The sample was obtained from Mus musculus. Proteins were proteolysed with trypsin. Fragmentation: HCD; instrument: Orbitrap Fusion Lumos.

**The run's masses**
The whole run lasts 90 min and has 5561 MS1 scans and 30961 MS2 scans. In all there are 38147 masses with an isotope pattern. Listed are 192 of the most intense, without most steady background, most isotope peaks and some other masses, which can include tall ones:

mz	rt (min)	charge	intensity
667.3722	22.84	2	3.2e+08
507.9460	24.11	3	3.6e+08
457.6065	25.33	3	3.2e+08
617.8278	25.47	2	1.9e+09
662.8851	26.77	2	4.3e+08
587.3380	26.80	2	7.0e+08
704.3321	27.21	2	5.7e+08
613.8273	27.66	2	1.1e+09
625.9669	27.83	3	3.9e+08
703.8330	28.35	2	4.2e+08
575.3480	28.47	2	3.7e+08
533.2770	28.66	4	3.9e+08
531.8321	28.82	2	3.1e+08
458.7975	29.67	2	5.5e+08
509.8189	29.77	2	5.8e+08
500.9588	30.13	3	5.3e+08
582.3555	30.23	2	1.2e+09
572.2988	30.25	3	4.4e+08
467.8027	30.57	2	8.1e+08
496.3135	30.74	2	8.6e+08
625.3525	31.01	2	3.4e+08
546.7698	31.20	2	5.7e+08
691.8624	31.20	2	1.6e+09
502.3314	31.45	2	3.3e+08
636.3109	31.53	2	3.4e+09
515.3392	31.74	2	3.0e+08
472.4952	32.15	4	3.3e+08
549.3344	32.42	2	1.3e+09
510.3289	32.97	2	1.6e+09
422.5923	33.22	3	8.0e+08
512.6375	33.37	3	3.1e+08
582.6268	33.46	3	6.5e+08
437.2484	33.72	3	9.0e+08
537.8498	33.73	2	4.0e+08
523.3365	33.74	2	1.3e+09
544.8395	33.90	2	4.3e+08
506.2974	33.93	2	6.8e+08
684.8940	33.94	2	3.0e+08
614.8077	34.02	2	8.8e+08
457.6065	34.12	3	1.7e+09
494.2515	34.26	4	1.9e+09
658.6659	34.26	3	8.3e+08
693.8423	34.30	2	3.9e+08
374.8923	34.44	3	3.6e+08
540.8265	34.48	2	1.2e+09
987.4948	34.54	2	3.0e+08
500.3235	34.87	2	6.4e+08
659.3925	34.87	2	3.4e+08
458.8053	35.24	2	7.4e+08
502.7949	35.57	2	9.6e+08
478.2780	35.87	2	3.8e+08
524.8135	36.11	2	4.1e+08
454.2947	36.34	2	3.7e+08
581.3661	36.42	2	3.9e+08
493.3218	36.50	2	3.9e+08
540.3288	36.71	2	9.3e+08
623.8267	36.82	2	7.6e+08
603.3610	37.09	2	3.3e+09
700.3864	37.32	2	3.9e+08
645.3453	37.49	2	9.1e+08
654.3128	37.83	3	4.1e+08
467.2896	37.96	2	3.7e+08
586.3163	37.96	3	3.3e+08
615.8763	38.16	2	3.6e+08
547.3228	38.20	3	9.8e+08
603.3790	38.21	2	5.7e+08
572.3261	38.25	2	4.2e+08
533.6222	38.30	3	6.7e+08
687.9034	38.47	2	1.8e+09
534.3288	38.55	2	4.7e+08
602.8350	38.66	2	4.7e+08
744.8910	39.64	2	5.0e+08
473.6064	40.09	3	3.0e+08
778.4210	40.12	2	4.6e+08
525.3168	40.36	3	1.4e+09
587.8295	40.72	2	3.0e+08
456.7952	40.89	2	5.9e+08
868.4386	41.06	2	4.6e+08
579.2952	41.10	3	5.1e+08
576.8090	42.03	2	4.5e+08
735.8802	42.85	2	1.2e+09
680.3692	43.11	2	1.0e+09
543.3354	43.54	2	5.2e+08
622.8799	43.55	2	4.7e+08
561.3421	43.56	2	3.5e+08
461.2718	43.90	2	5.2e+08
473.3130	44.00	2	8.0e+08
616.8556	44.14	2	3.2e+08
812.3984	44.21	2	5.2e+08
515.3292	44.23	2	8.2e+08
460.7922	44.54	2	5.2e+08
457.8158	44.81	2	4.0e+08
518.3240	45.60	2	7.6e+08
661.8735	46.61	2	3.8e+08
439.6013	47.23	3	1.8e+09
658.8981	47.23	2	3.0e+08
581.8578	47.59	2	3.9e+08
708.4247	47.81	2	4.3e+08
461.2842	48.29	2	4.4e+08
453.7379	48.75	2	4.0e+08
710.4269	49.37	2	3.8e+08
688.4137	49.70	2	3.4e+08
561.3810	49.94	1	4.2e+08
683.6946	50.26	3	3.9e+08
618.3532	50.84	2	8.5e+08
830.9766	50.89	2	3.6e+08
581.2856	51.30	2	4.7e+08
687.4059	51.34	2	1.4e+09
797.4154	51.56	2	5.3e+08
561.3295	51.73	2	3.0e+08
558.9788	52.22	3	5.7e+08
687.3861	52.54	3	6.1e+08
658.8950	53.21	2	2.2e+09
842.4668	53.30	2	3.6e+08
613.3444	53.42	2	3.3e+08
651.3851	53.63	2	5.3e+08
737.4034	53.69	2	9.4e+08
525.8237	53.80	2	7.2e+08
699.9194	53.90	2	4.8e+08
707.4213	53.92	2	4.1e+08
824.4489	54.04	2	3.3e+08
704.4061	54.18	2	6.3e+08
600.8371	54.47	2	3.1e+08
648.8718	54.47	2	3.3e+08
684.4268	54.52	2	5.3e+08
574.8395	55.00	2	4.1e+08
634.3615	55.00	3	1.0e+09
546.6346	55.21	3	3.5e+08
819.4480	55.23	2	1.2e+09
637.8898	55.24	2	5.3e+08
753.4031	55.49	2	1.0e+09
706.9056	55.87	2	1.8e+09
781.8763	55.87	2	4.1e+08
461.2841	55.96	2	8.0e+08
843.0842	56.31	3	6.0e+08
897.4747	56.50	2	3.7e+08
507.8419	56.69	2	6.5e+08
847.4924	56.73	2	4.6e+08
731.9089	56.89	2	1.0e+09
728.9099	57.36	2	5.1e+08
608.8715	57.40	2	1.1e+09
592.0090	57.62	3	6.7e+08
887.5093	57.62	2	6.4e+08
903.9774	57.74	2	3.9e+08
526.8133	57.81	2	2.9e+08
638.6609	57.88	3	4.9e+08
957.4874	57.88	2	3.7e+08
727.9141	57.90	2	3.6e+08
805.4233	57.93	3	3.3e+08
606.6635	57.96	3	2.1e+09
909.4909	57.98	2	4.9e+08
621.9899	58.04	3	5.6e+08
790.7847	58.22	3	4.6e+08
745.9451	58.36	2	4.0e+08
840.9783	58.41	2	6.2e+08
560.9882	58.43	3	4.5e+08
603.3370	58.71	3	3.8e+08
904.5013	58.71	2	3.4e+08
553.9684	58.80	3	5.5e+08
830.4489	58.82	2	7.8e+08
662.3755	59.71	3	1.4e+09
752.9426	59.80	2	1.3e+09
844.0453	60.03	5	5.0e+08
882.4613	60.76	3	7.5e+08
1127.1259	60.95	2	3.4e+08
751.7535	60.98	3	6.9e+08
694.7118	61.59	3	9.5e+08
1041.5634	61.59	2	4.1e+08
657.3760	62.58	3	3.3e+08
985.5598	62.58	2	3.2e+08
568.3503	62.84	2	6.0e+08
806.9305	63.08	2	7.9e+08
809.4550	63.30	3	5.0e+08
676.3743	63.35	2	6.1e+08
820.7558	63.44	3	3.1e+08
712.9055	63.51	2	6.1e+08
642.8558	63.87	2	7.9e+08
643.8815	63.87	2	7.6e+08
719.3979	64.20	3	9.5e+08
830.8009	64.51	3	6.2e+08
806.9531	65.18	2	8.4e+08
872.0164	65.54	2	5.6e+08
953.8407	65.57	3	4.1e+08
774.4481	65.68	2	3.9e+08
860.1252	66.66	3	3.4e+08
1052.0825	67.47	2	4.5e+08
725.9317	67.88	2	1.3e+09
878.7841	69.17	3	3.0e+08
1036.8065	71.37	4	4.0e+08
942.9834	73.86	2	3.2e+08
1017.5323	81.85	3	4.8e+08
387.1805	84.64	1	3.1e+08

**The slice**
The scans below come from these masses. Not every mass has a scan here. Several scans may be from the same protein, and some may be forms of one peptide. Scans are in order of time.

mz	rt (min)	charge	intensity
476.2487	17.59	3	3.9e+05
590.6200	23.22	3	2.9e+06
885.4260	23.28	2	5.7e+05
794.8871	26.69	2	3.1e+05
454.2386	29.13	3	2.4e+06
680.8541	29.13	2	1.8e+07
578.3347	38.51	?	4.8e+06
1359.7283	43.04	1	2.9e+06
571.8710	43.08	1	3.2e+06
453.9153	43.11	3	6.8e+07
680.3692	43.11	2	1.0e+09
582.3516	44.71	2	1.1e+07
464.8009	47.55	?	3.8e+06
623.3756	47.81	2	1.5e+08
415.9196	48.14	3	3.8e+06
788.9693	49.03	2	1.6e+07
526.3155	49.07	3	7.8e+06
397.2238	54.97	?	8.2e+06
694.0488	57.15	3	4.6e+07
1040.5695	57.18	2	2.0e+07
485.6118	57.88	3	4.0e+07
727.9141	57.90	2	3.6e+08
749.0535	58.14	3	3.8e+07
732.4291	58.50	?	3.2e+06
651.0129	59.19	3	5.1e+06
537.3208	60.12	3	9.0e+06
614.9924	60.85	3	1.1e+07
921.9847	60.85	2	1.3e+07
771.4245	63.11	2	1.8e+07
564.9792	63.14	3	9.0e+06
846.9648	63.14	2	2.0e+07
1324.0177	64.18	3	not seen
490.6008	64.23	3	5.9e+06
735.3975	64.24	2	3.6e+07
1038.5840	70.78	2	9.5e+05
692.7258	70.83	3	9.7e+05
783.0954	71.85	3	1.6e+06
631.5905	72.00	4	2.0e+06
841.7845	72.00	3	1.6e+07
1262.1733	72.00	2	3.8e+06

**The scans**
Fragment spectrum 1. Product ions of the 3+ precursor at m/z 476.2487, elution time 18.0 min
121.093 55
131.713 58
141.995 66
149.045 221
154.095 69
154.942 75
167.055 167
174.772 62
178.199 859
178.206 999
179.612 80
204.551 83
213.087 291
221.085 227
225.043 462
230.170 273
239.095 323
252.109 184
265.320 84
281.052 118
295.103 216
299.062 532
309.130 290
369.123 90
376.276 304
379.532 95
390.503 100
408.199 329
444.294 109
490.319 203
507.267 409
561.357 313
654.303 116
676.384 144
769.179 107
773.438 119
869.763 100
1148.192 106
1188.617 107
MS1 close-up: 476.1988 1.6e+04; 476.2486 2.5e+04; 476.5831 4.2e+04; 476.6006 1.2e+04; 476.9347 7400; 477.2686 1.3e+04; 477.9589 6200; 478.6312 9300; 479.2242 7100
Ion assignments: 376.276 is y1 | 490.319 is y2 | 561.357 is y3 | 676.384 is y4 | 773.438 is y5 | 252.109 is b2 | 309.130 is b3 | 408.199 is b4 | 507.267 is b5 | 654.303 is b6 | 230.170 is whole tag
Sequence: NHGVVM[+15.9949]PDANK[+229.1629]
ID confidence: very high, 99%
From: Methylmalonate-semialdehyde/malonate-semialdehyde dehydrogenase [acylating], mitochondrial (Aldh6a1, Q9EQ20)

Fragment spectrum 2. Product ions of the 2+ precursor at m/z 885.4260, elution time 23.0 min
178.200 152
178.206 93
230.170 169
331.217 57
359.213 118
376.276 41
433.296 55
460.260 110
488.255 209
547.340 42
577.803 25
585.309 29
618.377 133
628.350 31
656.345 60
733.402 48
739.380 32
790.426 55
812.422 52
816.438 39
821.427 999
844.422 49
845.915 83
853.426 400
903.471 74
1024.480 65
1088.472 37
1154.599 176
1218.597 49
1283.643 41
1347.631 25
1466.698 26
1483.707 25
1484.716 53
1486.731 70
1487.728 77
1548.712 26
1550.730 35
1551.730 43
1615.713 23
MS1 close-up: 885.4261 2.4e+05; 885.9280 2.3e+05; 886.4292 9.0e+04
Ion assignments: 376.276 is y1 | 433.296 is y2 | 547.340 is y3 | 618.377 is y4 | 733.402 is y5 | 359.213 is b1 | 488.255 is b2 | 585.309 is b3 | 656.345 is b4 | 816.438 is y6-CH4SO | 903.471 is y7-CH4SO | 1218.597 is y10-CH4SO | 739.380 is b5-CH4SO | 1088.472 is b8-CH4SO | 331.217 is a1 | 460.260 is a2 | 628.350 is a4 | 853.426 is p-CH4SO^2 | 230.170 is whole tag
Sequence: [+229.1629]-EEPAM[+15.9949]SM[+15.9949]DANGK[+229.1629]
ID confidence: very high, 99%
From: Coatomer subunit beta' (Copb2, O55029)

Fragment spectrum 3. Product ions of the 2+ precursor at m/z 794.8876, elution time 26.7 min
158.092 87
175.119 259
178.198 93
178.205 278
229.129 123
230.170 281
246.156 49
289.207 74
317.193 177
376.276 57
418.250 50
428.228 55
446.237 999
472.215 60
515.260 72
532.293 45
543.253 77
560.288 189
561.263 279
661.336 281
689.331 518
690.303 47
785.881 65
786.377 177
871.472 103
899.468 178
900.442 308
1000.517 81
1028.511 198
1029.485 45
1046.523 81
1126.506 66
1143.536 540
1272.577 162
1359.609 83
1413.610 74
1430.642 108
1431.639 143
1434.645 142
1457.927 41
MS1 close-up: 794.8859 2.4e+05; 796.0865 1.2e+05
Ion assignments: 175.119 is y1 | 246.156 is y2 | 317.193 is y3 | 561.263 is y5 | 690.303 is y6 | 900.442 is y8 | 1029.485 is y9 | 560.288 is b3 | 689.331 is b4 | 786.377 is b5 | 899.468 is b6 | 1028.511 is b7 | 1143.536 is b8 | 1272.577 is b9 | 158.092 is y1-NH3 | 229.129 is y2-NH3 | 428.228 is y4-H2O | 1126.506 is b8-NH3 | 289.207 is a1 | 418.250 is a2 | 532.293 is a3 | 661.336 is a4 | 871.472 is a6 | 1000.517 is a7 | 785.881 is p-H2O^2 | 230.170 is whole tag
Sequence: [+229.1629]-SENEPIEN[+0.9840]EAAR
ID confidence: very high, 98%
From: Succinate--CoA ligase [GDP-forming] subunit beta, mitochondrial (Suclg2, Q9Z2I8)

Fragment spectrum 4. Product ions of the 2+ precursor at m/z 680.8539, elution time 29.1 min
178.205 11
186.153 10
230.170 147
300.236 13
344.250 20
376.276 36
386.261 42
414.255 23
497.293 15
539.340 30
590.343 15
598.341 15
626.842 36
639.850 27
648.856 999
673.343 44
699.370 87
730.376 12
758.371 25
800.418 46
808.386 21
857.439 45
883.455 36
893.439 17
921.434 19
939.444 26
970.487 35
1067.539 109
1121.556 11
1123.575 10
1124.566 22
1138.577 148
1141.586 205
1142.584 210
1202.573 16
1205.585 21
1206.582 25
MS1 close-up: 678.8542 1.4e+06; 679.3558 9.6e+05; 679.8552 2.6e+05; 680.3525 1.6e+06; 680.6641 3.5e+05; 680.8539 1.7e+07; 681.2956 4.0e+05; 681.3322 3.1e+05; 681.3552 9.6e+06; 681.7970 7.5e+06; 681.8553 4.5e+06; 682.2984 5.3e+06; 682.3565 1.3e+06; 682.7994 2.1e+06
Ion assignments: 376.276 is y1 | 539.340 is y2 | 699.370 is y3 | 800.418 is y4 | 414.255 is b2 | 883.455 is y5-CH4SO | 970.487 is y6-CH4SO | 497.293 is b3-CH4SO | 598.341 is b4-CH4SO | 758.371 is b5-CH4SO | 921.434 is b6-CH4SO | 386.261 is a2 | 648.856 is p-CH4SO^2 | 230.170 is whole tag
Sequence: [+229.1629]-PSM[+15.9949]TC[+57.0215]YK[+229.1629]
ID confidence: high, 90%
From: Methylmalonate-semialdehyde/malonate-semialdehyde dehydrogenase [acylating], mitochondrial (Aldh6a1, Q9EQ20)

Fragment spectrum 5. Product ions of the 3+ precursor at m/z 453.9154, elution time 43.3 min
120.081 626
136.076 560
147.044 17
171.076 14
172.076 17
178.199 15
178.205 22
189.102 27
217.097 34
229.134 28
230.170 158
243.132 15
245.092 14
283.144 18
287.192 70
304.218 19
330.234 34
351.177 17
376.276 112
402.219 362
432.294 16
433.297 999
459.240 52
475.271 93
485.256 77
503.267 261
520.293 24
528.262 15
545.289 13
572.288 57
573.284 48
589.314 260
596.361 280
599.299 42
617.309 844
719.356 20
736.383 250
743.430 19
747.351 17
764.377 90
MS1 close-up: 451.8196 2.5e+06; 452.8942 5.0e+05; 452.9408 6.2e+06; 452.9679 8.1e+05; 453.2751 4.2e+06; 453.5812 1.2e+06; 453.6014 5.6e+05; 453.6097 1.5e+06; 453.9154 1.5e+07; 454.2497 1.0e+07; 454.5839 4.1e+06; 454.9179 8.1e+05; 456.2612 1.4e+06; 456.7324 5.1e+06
Ion assignments: 376.276 is y1 | 433.297 is y2 | 596.361 is y3 | 743.430 is y4 | 287.192 is b1 | 402.219 is b2 | 503.267 is b3 | 617.309 is b4 | 764.377 is b5 | 485.256 is b3-H2O | 599.299 is b4-H2O | 747.351 is b5-NH3 | 475.271 is a3 | 589.314 is a4 | 736.383 is a5 | 120.081 is immonium F | 136.076 is immonium Y | 230.170 is whole tag
Sequence: [+229.1629]-GDTNFYGK[+229.1629]
ID confidence: very high, 99%
From: Methylmalonate-semialdehyde/malonate-semialdehyde dehydrogenase [acylating], mitochondrial (Aldh6a1, Q9EQ20)

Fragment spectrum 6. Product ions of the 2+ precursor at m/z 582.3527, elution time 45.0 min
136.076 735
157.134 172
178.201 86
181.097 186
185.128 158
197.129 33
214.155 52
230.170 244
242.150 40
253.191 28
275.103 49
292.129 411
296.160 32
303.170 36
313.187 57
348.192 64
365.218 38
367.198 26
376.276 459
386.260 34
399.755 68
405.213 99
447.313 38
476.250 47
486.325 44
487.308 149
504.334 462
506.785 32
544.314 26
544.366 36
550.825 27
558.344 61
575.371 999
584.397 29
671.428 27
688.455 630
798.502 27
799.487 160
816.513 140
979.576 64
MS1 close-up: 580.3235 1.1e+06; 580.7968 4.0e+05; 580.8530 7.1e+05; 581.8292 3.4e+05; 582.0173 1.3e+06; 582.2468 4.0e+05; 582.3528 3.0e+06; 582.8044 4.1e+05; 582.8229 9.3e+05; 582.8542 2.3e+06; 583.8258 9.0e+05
Ion assignments: 376.276 is y1 | 504.334 is y2 | 575.371 is y3 | 688.455 is y4 | 816.513 is y5 | 979.576 is y6 | 185.128 is b2 | 348.192 is b3 | 476.250 is b4 | 486.325 is y2-H2O | 487.308 is y2-NH3 | 558.344 is y3-NH3 | 671.428 is y4-NH3 | 799.487 is y5-NH3 | 157.134 is a2 | 214.155 is internal QL-CO | 242.150 is internal QL | 292.129 is internal YQ | 313.187 is internal QLA | 405.213 is internal LYQ | 136.076 is immonium Y | 230.170 is whole tag
Sequence: ALYQLAQK[+229.1629]
ID confidence: very high, 99%
From: Phenylalanine--tRNA ligase alpha subunit (Farsa, Q8C0C7)

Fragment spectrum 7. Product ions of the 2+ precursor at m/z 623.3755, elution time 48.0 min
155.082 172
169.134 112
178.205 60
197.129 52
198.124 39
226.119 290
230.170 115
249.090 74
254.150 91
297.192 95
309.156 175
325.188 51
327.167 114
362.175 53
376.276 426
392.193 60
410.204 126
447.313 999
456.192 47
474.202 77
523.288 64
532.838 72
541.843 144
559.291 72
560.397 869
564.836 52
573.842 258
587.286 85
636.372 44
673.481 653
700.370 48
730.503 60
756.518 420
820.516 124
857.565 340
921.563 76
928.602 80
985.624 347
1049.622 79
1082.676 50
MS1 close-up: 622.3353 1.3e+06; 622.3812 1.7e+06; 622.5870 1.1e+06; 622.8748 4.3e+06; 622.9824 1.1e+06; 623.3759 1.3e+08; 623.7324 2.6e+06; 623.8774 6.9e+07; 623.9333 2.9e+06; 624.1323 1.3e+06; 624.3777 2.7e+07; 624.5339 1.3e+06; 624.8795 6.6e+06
Ion assignments: 376.276 is y1 | 447.313 is y2 | 560.397 is y3 | 673.481 is y4 | 820.516 is y5 | 921.563 is y6 | 1049.622 is y8 | 573.842 is y9^2 | 197.129 is b2 | 254.150 is b3 | 325.188 is b4 | 756.518 is y5-CH4SO | 857.565 is y6-CH4SO | 928.602 is y7-CH4SO | 985.624 is y8-CH4SO | 1082.676 is y9-CH4SO | 541.843 is y9-CH4SO^2 | 564.836 is y9-H2O^2 | 169.134 is a2 | 297.192 is a4 | 155.082 is internal PG | 226.119 is internal PGA | 249.090 is internal TM[+15.9949] | 327.167 is internal PGAT | 362.175 is internal TM[+15.9949]L | 474.202 is internal PGATM[+15.9949] | 587.286 is internal PGATM[+15.9949]L | 230.170 is whole tag
Sequence: VPGATM[+15.9949]LLAK[+229.1629]
ID confidence: very high, 99%
From: Methylmalonate-semialdehyde/malonate-semialdehyde dehydrogenase [acylating], mitochondrial (Aldh6a1, Q9EQ20)

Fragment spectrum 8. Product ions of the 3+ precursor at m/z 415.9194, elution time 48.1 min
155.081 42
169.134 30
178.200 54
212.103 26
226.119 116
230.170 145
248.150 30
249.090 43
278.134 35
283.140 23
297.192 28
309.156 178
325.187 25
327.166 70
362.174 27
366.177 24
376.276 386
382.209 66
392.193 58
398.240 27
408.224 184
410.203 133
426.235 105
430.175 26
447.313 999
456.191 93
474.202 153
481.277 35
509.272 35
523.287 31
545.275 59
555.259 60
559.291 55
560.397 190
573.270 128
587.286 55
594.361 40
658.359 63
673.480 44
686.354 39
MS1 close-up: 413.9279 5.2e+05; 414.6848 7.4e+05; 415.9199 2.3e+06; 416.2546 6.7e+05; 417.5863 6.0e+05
Same neutral mass as scan 7, in a different charge state and at about the same time. Shared peaks include that scan's b4, y1, y2, y3 and y4.
Ion assignments: 376.276 is y1 | 447.313 is y2 | 560.397 is y3 | 673.480 is y4 | 325.187 is b4 | 426.235 is b5 | 573.270 is b6 | 686.354 is b7 | 408.224 is b5-H2O | 509.272 is b6-CH4SO | 555.259 is b6-H2O | 169.134 is a2 | 297.192 is a4 | 398.240 is a5 | 545.275 is a6 | 658.359 is a7 | 155.081 is internal PG | 226.119 is internal PGA | 249.090 is internal TM[+15.9949] | 327.166 is internal PGAT | 362.174 is internal TM[+15.9949]L | 474.202 is internal PGATM[+15.9949] | 587.286 is internal PGATM[+15.9949]L | 230.170 is whole tag
Sequence: VPGATM[+15.9949]LLAK[+229.1629]
ID confidence: very high, 99%
From: Methylmalonate-semialdehyde/malonate-semialdehyde dehydrogenase [acylating], mitochondrial (Aldh6a1, Q9EQ20)

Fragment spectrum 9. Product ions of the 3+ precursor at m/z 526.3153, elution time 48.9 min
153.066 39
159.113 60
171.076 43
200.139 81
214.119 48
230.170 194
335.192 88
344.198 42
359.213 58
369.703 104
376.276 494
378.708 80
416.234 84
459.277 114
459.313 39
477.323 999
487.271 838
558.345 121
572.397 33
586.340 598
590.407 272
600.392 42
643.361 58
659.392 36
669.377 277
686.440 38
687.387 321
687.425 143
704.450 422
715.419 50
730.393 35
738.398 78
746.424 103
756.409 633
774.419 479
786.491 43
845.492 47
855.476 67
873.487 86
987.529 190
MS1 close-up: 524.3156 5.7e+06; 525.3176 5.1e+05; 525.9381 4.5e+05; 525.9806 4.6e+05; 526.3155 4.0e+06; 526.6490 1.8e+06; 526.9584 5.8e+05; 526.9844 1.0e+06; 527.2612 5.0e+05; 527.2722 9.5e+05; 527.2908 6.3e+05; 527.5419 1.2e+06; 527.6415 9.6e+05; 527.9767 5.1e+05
Ion assignments: 376.276 is y1 | 477.323 is y2 | 590.407 is y3 | 704.450 is y4 | 359.213 is b1 | 416.234 is b2 | 487.271 is b3 | 586.340 is b4 | 687.387 is b5 | 774.419 is b6 | 873.487 is b7 | 987.529 is b8 | 459.313 is y2-H2O | 572.397 is y3-H2O | 686.440 is y4-H2O | 687.425 is y4-NH3 | 786.491 is y5-NH3 | 669.377 is b5-H2O | 756.409 is b6-H2O | 855.476 is b7-H2O | 459.277 is a3 | 558.345 is a4 | 659.392 is a5 | 746.424 is a6 | 845.492 is a7 | 214.119 is internal VN | 230.170 is whole tag
Sequence: [+229.1629]-EGAVTSVNLTK[+229.1629]
ID confidence: very high, 99%
From: Aminoacylase-1 (Acy1, Q99JW2)

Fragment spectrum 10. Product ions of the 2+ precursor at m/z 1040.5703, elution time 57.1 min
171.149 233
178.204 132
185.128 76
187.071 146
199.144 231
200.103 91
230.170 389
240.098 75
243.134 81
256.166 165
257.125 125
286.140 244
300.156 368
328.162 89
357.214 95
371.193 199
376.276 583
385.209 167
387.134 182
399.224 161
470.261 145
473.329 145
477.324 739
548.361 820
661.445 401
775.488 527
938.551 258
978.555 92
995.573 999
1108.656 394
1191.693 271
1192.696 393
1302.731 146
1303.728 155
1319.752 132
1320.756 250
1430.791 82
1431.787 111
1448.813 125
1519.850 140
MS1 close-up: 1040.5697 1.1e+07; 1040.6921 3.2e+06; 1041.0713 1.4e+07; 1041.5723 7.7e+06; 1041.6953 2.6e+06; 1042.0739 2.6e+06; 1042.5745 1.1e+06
Ion assignments: 376.276 is y1 | 477.324 is y2 | 548.361 is y3 | 661.445 is y4 | 775.488 is y5 | 938.551 is y6 | 995.573 is y7 | 1108.656 is y8 | 199.144 is b2 | 256.166 is b3 | 385.209 is b4 | 978.555 is y7-NH3 | 1191.693 is y9-CH4SO | 1319.752 is y10-CH4SO | 171.149 is a2 | 357.214 is a4 | 185.128 is internal LA | 187.071 is internal GE | 200.103 is internal AQ | 243.134 is internal EL | 257.125 is internal QQ | 286.140 is internal VGE | 300.156 is internal GEL | 328.162 is internal AQQ | 371.193 is internal GELA | 399.224 is internal VGEL | 230.170 is whole tag | 1192.696 is y9-CH4SO+i
Sequence: VVGELAQQM[+15.9949]IGYNLATK[+229.1629]
ID confidence: very high, 99%
From: Succinate--CoA ligase [GDP-forming] subunit beta, mitochondrial (Suclg2, Q9Z2I8)

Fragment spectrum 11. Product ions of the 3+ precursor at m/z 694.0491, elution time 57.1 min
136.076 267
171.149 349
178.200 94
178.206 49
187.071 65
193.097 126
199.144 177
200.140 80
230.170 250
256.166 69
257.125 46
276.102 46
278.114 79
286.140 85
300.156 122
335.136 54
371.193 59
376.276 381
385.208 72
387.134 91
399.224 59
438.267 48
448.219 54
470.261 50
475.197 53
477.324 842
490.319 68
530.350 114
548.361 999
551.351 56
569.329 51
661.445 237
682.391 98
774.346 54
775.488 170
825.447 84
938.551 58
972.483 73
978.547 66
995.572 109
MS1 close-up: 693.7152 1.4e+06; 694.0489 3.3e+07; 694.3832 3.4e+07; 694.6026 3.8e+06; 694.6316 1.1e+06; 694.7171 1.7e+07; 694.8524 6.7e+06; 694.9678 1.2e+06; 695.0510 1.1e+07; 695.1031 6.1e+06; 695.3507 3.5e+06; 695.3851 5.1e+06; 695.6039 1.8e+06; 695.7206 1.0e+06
The same neutral mass as scan 10, in a different charge state and at about the same time. Recurring here: that scan's b4, y1, y2, y3, y4, y5, y6 and y7.
Ion assignments: 376.276 is y1 | 477.324 is y2 | 548.361 is y3 | 661.445 is y4 | 775.488 is y5 | 938.551 is y6 | 995.572 is y7 | 199.144 is b2 | 256.166 is b3 | 385.208 is b4 | 569.329 is b6 | 825.447 is b8 | 972.483 is b9 | 530.350 is y3-H2O | 978.547 is y7-NH3 | 171.149 is a2 | 187.071 is internal GE | 257.125 is internal QQ | 276.102 is internal QM[+15.9949] | 278.114 is internal YN | 286.140 is internal VGE | 300.156 is internal GEL | 335.136 is internal GYN | 371.193 is internal GELA | 399.224 is internal VGEL | 448.219 is internal IGYN | 475.197 is internal AQQM[+15.9949] | 136.076 is immonium Y | 230.170 is whole tag
Sequence: VVGELAQQM[+15.9949]IGYNLATK[+229.1629]
ID confidence: very high, 99%
From: Succinate--CoA ligase [GDP-forming] subunit beta, mitochondrial (Suclg2, Q9Z2I8)

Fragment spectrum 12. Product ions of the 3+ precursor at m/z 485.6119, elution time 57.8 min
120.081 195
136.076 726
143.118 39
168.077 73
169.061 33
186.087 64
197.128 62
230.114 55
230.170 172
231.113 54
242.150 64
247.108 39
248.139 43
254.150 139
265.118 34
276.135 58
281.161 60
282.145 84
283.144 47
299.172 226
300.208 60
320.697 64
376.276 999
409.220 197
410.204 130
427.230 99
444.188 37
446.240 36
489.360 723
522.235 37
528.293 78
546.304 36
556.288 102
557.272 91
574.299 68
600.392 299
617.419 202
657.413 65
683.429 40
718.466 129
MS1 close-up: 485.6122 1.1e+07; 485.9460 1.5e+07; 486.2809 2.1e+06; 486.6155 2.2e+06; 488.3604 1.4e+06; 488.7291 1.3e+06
Ion assignments: 376.276 is y1 | 489.360 is y2 | 617.419 is y3 | 718.466 is y4 | 186.087 is b2 | 299.172 is b3 | 427.230 is b4 | 574.299 is b5 | 600.392 is y3-NH3 | 168.077 is b2-H2O | 169.061 is b2-NH3 | 281.161 is b3-H2O | 282.145 is b3-NH3 | 409.220 is b4-H2O | 410.204 is b4-NH3 | 556.288 is b5-H2O | 557.272 is b5-NH3 | 546.304 is a5 | 230.114 is internal TQ | 242.150 is internal IQ | 247.108 is internal YT-H2O | 248.139 is internal QF-CO | 265.118 is internal YT | 276.135 is internal QF | 446.240 is internal GIQF | 120.081 is immonium F | 136.076 is immonium Y | 230.170 is whole tag
Sequence: QGIQFYTQLK[+229.1629]
ID confidence: very high, 99%
From: Methylmalonate-semialdehyde/malonate-semialdehyde dehydrogenase [acylating], mitochondrial (Aldh6a1, Q9EQ20)

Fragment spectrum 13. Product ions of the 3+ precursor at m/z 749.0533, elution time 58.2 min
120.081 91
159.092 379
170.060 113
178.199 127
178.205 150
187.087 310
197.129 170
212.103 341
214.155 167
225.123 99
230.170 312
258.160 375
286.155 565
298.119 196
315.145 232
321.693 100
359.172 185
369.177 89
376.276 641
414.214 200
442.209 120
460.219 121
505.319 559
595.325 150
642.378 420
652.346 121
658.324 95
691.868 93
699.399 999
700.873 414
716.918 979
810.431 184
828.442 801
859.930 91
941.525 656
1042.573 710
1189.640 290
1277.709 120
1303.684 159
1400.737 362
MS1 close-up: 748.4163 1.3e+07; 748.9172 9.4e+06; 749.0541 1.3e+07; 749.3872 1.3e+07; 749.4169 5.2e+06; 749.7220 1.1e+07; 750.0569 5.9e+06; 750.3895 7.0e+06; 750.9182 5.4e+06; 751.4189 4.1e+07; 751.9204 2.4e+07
Ion assignments: 376.276 is y1 | 505.319 is y2 | 642.378 is y3 | 321.693 is y3^2 | 699.399 is y4 | 828.442 is y5 | 941.525 is y6 | 1042.573 is y7 | 1189.640 is y8 | 595.325 is y8^2 | 1303.684 is y9 | 652.346 is y9^2 | 1400.737 is y10 | 700.873 is y10^2 | 859.930 is y14^2 | 286.155 is b2 | 414.214 is b3 | 810.431 is y5-H2O | 691.868 is y10-H2O^2 | 258.160 is a2 | 212.103 is internal PN | 315.145 is internal WQ | 359.172 is internal PNF | 460.219 is internal PNFT | 120.081 is immonium F | 159.092 is immonium W | 230.170 is whole tag
Sequence: VWQLGSSSPNFTLEGHEK[+229.1629]
ID confidence: very high, 99%
From: Coatomer subunit beta' (Copb2, O55029)

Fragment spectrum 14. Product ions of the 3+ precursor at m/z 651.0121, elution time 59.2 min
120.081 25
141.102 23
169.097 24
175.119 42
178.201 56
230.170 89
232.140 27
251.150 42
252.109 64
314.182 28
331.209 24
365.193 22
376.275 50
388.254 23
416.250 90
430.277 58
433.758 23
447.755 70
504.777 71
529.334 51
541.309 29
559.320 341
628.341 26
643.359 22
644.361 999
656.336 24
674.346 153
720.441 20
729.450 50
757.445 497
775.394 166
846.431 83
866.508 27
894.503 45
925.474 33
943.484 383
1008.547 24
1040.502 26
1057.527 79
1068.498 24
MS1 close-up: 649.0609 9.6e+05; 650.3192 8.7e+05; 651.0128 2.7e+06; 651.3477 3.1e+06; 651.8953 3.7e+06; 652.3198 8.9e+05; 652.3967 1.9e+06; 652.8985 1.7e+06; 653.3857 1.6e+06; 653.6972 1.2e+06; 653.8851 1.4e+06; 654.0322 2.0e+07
Ion assignments: 175.119 is y1 | 232.140 is y2 | 331.209 is y3 | 430.277 is y4 | 559.320 is y5 | 674.346 is y6 | 775.394 is y7 | 846.431 is y8 | 943.484 is y9 | 1057.527 is y10 | 416.250 is b1 | 529.334 is b2 | 644.361 is b3 | 757.445 is b4 | 894.503 is b5 | 447.755 is b5^2 | 1008.547 is b6 | 504.777 is b6^2 | 314.182 is y3-NH3 | 541.309 is y5-H2O | 656.336 is y6-H2O | 925.474 is y9-H2O | 1040.502 is y10-NH3 | 388.254 is a1 | 729.450 is a4 | 866.508 is a5 | 141.102 is internal PA-CO | 169.097 is internal PA | 251.150 is internal IH | 252.109 is internal HN | 365.193 is internal IHN | 230.170 is whole tag
Sequence: [+229.1629]-WIDIHNPATN[+0.9840]EVVGR
ID confidence: very high, 99%
From: Methylmalonate-semialdehyde/malonate-semialdehyde dehydrogenase [acylating], mitochondrial (Aldh6a1, Q9EQ20)

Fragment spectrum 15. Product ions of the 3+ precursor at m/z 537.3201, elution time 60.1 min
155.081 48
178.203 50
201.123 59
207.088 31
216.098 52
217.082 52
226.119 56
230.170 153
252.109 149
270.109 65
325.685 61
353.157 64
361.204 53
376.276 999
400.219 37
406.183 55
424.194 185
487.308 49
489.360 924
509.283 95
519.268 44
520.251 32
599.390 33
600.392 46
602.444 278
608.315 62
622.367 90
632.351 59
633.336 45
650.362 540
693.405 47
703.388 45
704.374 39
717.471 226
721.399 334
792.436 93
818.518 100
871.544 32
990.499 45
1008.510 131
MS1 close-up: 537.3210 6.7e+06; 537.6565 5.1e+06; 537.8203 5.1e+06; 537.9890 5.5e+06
Ion assignments: 376.276 is y1 | 489.360 is y2 | 602.444 is y3 | 717.471 is y4 | 818.518 is y5 | 252.109 is b2 | 353.157 is b3 | 424.194 is b4 | 650.362 is b6 | 325.685 is b6^2 | 721.399 is b7 | 361.204 is b7^2 | 792.436 is b8 | 1008.510 is b10 | 871.544 is y6-H2O | 406.183 is b4-H2O | 519.268 is b5-H2O | 520.251 is b5-NH3 | 632.351 is b6-H2O | 633.336 is b6-NH3 | 703.388 is b7-H2O | 704.374 is b7-NH3 | 990.499 is b10-H2O | 622.367 is a6 | 693.405 is a7 | 216.098 is internal NT | 217.082 is internal TD | 400.219 is internal NTAL | 230.170 is whole tag
Sequence: HNTALLAATDLLK[+229.1629]
ID confidence: very high, 99%
From: Ubiquinone biosynthesis monooxygenase COQ6, mitochondrial (Coq6, Q8R1S0)

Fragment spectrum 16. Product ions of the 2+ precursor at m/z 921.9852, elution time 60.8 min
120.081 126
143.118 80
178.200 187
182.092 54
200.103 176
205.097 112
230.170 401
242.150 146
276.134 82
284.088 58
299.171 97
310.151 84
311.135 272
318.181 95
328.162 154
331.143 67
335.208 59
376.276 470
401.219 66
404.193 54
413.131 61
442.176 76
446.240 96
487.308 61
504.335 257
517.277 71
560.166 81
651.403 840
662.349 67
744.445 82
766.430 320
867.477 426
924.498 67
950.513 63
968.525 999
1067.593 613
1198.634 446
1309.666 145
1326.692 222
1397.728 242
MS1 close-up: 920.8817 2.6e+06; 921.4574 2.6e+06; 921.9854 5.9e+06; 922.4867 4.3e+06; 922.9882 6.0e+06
Ion assignments: 376.276 is y1 | 504.335 is y2 | 651.403 is y3 | 766.430 is y4 | 867.477 is y5 | 968.525 is y6 | 1067.593 is y7 | 1198.634 is y8 | 1326.692 is y9 | 1397.728 is y10 | 205.097 is b2 | 318.181 is b3 | 446.240 is b4 | 517.277 is b5 | 487.308 is y2-NH3 | 950.513 is y6-H2O | 1309.666 is y9-NH3 | 200.103 is internal QA | 242.150 is internal IQ | 276.134 is internal FQ | 299.171 is internal GIQ | 328.162 is internal QAQ | 331.143 is internal AQM | 120.081 is immonium F | 230.170 is whole tag
Sequence: FGIQAQMVTTDFQK[+229.1629]
ID confidence: very high, 99%
From: Proteasome subunit beta type-3 (Psmb3, Q9R1P1)

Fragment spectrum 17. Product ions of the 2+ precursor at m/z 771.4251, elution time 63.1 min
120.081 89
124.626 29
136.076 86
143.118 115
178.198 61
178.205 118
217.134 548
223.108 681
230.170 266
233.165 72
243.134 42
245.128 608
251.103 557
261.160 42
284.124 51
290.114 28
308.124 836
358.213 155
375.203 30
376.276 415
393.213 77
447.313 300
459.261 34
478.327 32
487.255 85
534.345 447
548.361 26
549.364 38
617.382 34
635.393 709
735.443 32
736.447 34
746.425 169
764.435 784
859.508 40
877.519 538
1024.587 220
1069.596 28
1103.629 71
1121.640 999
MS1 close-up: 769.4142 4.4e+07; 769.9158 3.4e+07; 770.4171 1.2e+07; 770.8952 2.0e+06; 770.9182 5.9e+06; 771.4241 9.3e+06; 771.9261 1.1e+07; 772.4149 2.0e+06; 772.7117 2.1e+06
Ion assignments: 376.276 is y1 | 447.313 is y2 | 534.345 is y3 | 635.393 is y4 | 764.435 is y5 | 877.519 is y6 | 1024.587 is y7 | 1121.640 is y8 | 251.103 is b2 | 308.124 is b3 | 617.382 is y4-H2O | 746.425 is y5-H2O | 859.508 is y6-H2O | 1103.629 is y8-H2O | 290.114 is b3-H2O | 223.108 is a2 | 217.134 is internal PF-CO | 233.165 is internal FI-CO | 243.134 is internal IE | 245.128 is internal PF | 261.160 is internal FI | 358.213 is internal IPF | 487.255 is internal PFIE | 120.081 is immonium F | 136.076 is immonium Y | 230.170 is whole tag
Sequence: SYGIPFIETSAK[+229.1629]
ID confidence: very high, 99%
From: GTPase KRas (Kras, P32883) (or a close relative)

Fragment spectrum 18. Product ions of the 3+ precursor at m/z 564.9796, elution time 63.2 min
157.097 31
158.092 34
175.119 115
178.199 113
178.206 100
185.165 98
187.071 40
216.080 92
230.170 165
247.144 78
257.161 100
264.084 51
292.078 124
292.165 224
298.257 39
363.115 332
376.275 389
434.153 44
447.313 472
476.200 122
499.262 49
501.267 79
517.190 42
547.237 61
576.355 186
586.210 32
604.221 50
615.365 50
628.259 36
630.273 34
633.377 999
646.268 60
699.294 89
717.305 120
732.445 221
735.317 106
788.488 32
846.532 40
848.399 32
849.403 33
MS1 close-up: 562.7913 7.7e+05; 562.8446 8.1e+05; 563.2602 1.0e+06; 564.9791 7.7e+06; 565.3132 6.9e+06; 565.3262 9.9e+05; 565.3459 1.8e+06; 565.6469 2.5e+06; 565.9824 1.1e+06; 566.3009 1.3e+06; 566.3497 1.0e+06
Ion assignments: 376.275 is y1 | 447.313 is y2 | 576.355 is y3 | 633.377 is y4 | 732.445 is y5 | 292.078 is b2 | 363.115 is b3 | 476.200 is b4 | 735.317 is b7 | 848.399 is b8 | 615.365 is y4-H2O | 646.268 is b6-H2O | 717.305 is b7-H2O | 264.084 is a2 | 157.097 is internal VG | 187.071 is internal GE | 230.170 is whole tag | 849.403 is b8+i
Sequence: C[+57.0215]MALSTAILVGEAK[+229.1629]
ID confidence: very high, 99%
From: Methylmalonate-semialdehyde/malonate-semialdehyde dehydrogenase [acylating], mitochondrial (Aldh6a1, Q9EQ20)

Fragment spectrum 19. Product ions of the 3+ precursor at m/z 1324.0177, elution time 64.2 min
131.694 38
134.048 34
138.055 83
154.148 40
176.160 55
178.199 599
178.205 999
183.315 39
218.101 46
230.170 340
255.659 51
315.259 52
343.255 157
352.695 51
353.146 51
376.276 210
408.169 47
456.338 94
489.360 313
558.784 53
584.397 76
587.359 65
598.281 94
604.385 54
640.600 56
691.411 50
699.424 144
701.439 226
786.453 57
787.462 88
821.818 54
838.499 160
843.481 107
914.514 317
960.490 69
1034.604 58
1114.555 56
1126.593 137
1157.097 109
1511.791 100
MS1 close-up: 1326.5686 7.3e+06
Ion assignments: 376.276 is y1 | 489.360 is y2 | 604.385 is y3 | 701.439 is y4 | 838.499 is y5 | 343.255 is b1 | 456.338 is b2 | 584.397 is b3 | 699.424 is b4 | 786.453 is b5 | 843.481 is b6 | 914.514 is b7 | 1126.593 is b9 | 1511.791 is b13 | 587.359 is y3-NH3 | 315.259 is a1 | 598.281 is internal PDGTLN | 230.170 is whole tag | 787.462 is b5+i
Sequence: [+229.1629]-LLQDSGAPDGTLNIIHGQHDAVNFIC[+57.0215]DHPDIK[+229.1629] picked at isotope +1
ID confidence: high, 90%
From: Methylmalonate-semialdehyde/malonate-semialdehyde dehydrogenase [acylating], mitochondrial (Aldh6a1, Q9EQ20)

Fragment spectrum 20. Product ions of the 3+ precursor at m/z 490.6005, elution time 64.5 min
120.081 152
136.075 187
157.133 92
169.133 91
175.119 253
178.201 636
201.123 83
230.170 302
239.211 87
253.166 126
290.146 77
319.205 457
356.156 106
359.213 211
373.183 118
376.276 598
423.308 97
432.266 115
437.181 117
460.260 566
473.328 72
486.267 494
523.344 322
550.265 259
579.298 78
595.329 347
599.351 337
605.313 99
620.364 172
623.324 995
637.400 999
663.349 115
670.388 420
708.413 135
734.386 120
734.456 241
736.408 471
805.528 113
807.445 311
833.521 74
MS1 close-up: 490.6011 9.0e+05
Ion assignments: 175.119 is y1 | 290.146 is y2 | 437.181 is y3 | 550.265 is y4 | 663.349 is y5 | 734.386 is y6 | 359.213 is b1 | 460.260 is b2 | 623.324 is b3 | 736.408 is b4 | 807.445 is b5 | 373.183 is y3-CH4SO | 486.267 is y4-CH4SO | 599.351 is y5-CH4SO | 670.388 is y6-CH4SO | 605.313 is b3-H2O | 432.266 is a2 | 595.329 is a3 | 708.413 is a4 | 136.075 is immonium Y | 230.170 is whole tag
Sequence: [+229.1629]-ETYLAILM[+15.9949]DR
ID confidence: very high, 99%
From: Succinate--CoA ligase [GDP-forming] subunit beta, mitochondrial (Suclg2, Q9Z2I8)

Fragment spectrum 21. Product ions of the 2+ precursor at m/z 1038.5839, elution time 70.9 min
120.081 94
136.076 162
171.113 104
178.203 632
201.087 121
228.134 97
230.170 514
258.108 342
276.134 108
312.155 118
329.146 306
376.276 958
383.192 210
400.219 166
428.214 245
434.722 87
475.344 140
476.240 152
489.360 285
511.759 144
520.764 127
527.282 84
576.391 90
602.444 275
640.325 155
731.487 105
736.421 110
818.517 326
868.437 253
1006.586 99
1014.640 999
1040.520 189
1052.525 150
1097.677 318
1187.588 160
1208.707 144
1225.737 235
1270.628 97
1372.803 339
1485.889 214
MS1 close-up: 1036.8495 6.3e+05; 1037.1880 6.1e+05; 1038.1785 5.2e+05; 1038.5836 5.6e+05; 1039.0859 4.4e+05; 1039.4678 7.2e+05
Ion assignments: 376.276 is y1 | 489.360 is y2 | 602.444 is y3 | 731.487 is y4 | 818.517 is y5 | 1014.640 is y7 | 258.108 is b3 | 329.146 is b4 | 428.214 is b5 | 527.282 is b6 | 1097.677 is y8-CH4SO | 1225.737 is y9-CH4SO | 1372.803 is y10-CH4SO | 1485.889 is y11-CH4SO | 400.219 is a5 | 1006.586 is p-CH4SO^2 | 171.113 is internal AV | 201.087 is internal EA | 276.134 is internal FQ | 120.081 is immonium F | 230.170 is whole tag
Sequence: AGEAVVLFQM[+15.9949]PVSELLK[+229.1629]
ID confidence: very high, 99%
From: Beta-mannosidase (Manba, Q8K2I4)

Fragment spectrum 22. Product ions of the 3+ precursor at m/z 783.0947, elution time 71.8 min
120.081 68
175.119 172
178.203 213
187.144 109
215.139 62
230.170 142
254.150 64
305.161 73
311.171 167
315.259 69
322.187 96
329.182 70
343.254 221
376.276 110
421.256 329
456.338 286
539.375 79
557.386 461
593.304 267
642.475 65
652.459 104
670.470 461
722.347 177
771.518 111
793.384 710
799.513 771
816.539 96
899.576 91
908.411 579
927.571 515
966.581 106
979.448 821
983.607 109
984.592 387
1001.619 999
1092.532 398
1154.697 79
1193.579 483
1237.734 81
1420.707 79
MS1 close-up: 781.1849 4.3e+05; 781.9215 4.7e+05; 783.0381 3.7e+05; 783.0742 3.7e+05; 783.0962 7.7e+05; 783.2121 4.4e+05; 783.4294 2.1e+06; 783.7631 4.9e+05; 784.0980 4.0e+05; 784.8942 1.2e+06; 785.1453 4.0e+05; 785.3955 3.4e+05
Ion assignments: 175.119 is y1 | 322.187 is y2 | 421.256 is y3 | 593.304 is y5 | 722.347 is y6 | 793.384 is y7 | 908.411 is y8 | 979.448 is y9 | 1092.532 is y10 | 1193.579 is y11 | 1420.707 is y13 | 343.254 is b1 | 456.338 is b2 | 557.386 is b3 | 670.470 is b4 | 799.513 is b5 | 927.571 is b6 | 984.592 is b7 | 1154.697 is b8 | 305.161 is y2-NH3 | 539.375 is b3-H2O | 652.459 is b4-H2O | 966.581 is b7-H2O | 1237.734 is b9-H2O | 315.259 is a1 | 642.475 is a4 | 771.518 is a5 | 899.576 is a6 | 187.144 is internal IT-CO | 215.139 is internal IT | 311.171 is internal GK[+42.0106]T-H2O | 329.182 is internal GK[+42.0106]T | 120.081 is immonium F | 230.170 is whole tag
Sequence: [+229.1629]-LITLEQGK[+42.0106]TLADAEGDVFR
ID confidence: high, 90%
From: Methylmalonate-semialdehyde/malonate-semialdehyde dehydrogenase [acylating], mitochondrial (Aldh6a1, Q9EQ20)

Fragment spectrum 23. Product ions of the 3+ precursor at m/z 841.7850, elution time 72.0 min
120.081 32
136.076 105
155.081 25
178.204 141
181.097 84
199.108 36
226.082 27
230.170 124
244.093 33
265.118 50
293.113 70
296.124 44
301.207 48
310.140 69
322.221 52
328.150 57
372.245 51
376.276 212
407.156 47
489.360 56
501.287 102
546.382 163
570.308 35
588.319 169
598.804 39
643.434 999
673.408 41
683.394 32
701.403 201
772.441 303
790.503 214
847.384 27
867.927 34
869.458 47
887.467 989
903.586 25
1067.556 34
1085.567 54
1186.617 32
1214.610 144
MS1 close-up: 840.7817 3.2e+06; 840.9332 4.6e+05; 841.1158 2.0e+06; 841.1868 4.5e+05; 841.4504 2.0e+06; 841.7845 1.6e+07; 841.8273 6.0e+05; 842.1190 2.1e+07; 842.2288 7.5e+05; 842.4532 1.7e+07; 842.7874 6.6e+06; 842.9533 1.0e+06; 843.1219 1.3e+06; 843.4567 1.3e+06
Ion assignments: 376.276 is y1 | 489.360 is y2 | 546.382 is y3 | 643.434 is y4 | 322.221 is y4^2 | 790.503 is y5 | 903.586 is y6 | 301.207 is b1 | 372.245 is b2 | 501.287 is b3 | 588.319 is b4 | 701.403 is b5 | 772.441 is b6 | 887.467 is b7 | 1085.567 is b9 | 1214.610 is b10 | 570.308 is b4-H2O | 683.394 is b5-H2O | 869.458 is b7-H2O | 1067.556 is b9-H2O | 673.408 is a5 | 1186.617 is a10 | 155.081 is internal PG | 181.097 is internal PT-H2O | 199.108 is internal PT | 226.082 is internal EN-H2O | 244.093 is internal EN | 265.118 is internal EY-CO | 293.113 is internal EY | 310.140 is internal PTE-H2O | 328.150 is internal PTE | 407.156 is internal YEN | 120.081 is immonium F | 136.076 is immonium Y | 230.170 is whole tag
Sequence: [+229.1629]-AAESLADPTEYENLFPGLK[+229.1629]
ID confidence: very high, 99%
From: Coatomer subunit beta' (Copb2, O55029)

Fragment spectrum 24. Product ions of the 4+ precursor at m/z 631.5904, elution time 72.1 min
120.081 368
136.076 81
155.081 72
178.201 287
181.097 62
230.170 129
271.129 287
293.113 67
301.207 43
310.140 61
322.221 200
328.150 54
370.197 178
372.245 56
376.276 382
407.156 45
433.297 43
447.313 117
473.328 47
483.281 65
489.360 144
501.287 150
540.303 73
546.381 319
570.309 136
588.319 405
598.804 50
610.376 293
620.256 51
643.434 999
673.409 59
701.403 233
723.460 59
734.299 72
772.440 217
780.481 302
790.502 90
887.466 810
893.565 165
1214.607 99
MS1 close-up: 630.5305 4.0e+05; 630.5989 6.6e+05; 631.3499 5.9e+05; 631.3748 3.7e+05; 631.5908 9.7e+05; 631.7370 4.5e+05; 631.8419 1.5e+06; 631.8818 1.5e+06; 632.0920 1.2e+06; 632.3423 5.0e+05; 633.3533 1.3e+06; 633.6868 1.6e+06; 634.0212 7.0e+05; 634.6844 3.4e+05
Same neutral mass as scan 23, at another charge and at about the same time. Recurring here: that scan's b7, b10, y1, y2, y3, y4, y4^2 and y5.
Ion assignments: 376.276 is y1 | 489.360 is y2 | 546.381 is y3 | 643.434 is y4 | 322.221 is y4^2 | 790.502 is y5 | 301.207 is b1 | 372.245 is b2 | 501.287 is b3 | 588.319 is b4 | 701.403 is b5 | 772.440 is b6 | 887.466 is b7 | 1214.607 is b10 | 483.281 is b3-H2O | 570.309 is b4-H2O | 673.409 is a5 | 155.081 is internal PG | 293.113 is internal EY | 310.140 is internal PTE-H2O | 328.150 is internal PTE | 407.156 is internal YEN | 620.256 is internal PTEYE | 734.299 is internal PTEYEN | 120.081 is immonium F | 136.076 is immonium Y | 230.170 is whole tag
Sequence: [+229.1629]-AAESLADPTEYENLFPGLK[+229.1629]
ID confidence: very high, 99%
From: Coatomer subunit beta' (Copb2, O55029)

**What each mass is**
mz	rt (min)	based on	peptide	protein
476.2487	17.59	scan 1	NHGVVM[+15.9949]PDANK[+229.1629]	Aldh6a1
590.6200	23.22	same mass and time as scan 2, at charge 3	[+229.1629]-EEPAM[+15.9949]SM[+15.9949]DANGK[+229.1629]	Copb2
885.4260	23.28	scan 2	[+229.1629]-EEPAM[+15.9949]SM[+15.9949]DANGK[+229.1629]	Copb2
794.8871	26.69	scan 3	[+229.1629]-SENEPIEN[+0.9840]EAAR	Suclg2
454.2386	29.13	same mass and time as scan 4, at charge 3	[+229.1629]-PSM[+15.9949]TC[+57.0215]YK[+229.1629]	Aldh6a1
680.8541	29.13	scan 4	[+229.1629]-PSM[+15.9949]TC[+57.0215]YK[+229.1629]	Aldh6a1
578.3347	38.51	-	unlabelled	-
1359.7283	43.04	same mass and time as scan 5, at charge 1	[+229.1629]-GDTNFYGK[+229.1629]	Aldh6a1
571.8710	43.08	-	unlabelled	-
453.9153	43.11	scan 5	[+229.1629]-GDTNFYGK[+229.1629]	Aldh6a1
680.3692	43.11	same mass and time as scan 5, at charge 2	[+229.1629]-GDTNFYGK[+229.1629]	Aldh6a1
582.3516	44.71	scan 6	ALYQLAQK[+229.1629]	Farsa
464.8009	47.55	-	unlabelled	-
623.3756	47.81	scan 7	VPGATM[+15.9949]LLAK[+229.1629]	Aldh6a1
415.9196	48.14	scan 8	VPGATM[+15.9949]LLAK[+229.1629]	Aldh6a1
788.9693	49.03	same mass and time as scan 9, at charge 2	[+229.1629]-EGAVTSVNLTK[+229.1629]	Acy1
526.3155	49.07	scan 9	[+229.1629]-EGAVTSVNLTK[+229.1629]	Acy1
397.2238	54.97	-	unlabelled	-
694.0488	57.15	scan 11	VVGELAQQM[+15.9949]IGYNLATK[+229.1629]	Suclg2
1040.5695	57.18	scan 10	VVGELAQQM[+15.9949]IGYNLATK[+229.1629]	Suclg2
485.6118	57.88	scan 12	QGIQFYTQLK[+229.1629]	Aldh6a1
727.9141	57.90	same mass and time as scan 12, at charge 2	QGIQFYTQLK[+229.1629]	Aldh6a1
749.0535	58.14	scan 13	VWQLGSSSPNFTLEGHEK[+229.1629]	Copb2
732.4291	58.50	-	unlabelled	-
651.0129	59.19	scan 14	[+229.1629]-WIDIHNPATN[+0.9840]EVVGR	Aldh6a1
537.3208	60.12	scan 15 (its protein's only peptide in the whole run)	HNTALLAATDLLK[+229.1629]	Coq6 (rests on one peptide)
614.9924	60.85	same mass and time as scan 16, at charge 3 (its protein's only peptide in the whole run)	FGIQAQMVTTDFQK[+229.1629]	Psmb3 (rests on one peptide)
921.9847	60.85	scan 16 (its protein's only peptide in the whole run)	FGIQAQMVTTDFQK[+229.1629]	Psmb3 (rests on one peptide)
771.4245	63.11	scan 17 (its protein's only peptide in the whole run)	SYGIPFIETSAK[+229.1629]	Kras (or a close relative) (rests on one peptide)
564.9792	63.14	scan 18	C[+57.0215]MALSTAILVGEAK[+229.1629]	Aldh6a1
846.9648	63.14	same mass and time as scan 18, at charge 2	C[+57.0215]MALSTAILVGEAK[+229.1629]	Aldh6a1
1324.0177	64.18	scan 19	[+229.1629]-LLQDSGAPDGTLNIIHGQHDAVNFIC[+57.0215]DHPDIK[+229.1629] picked at isotope +1	Aldh6a1
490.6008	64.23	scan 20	[+229.1629]-ETYLAILM[+15.9949]DR	Suclg2
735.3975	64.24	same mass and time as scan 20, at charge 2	[+229.1629]-ETYLAILM[+15.9949]DR	Suclg2
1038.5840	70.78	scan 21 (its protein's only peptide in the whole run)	AGEAVVLFQM[+15.9949]PVSELLK[+229.1629]	Manba (rests on one peptide)
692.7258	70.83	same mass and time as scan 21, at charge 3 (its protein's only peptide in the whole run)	AGEAVVLFQM[+15.9949]PVSELLK[+229.1629]	Manba (rests on one peptide)
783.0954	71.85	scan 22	[+229.1629]-LITLEQGK[+42.0106]TLADAEGDVFR	Aldh6a1
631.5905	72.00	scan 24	[+229.1629]-AAESLADPTEYENLFPGLK[+229.1629]	Copb2
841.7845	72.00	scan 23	[+229.1629]-AAESLADPTEYENLFPGLK[+229.1629]	Copb2
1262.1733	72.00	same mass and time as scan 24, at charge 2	[+229.1629]-AAESLADPTEYENLFPGLK[+229.1629]	Copb2

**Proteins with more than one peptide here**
- Scans 1, 4, 5, 7, 8, 12, 14, 18, 19 and 22: 9 peptides of Methylmalonate-semialdehyde/malonate-semialdehyde dehydrogenase [acylating], mitochondrial (Aldh6a1, Q9EQ20). These scans cover residues 56-70, 122-140, 214-255, 288-298, 317-330, 409-415 and 493-510 of its 535 residues.
- Scans 2, 13, 23 and 24: 3 peptides of Coatomer subunit beta' (Copb2, O55029). These scans cover residues 169-186, 302-313 and 784-802 of its 905 residues.
- Scans 3, 10, 11 and 20: 3 peptides of Succinate--CoA ligase [GDP-forming] subunit beta, mitochondrial (Suclg2, Q9Z2I8). These scans cover residues 113-129, 152-161 and 281-292 of its 433 residues.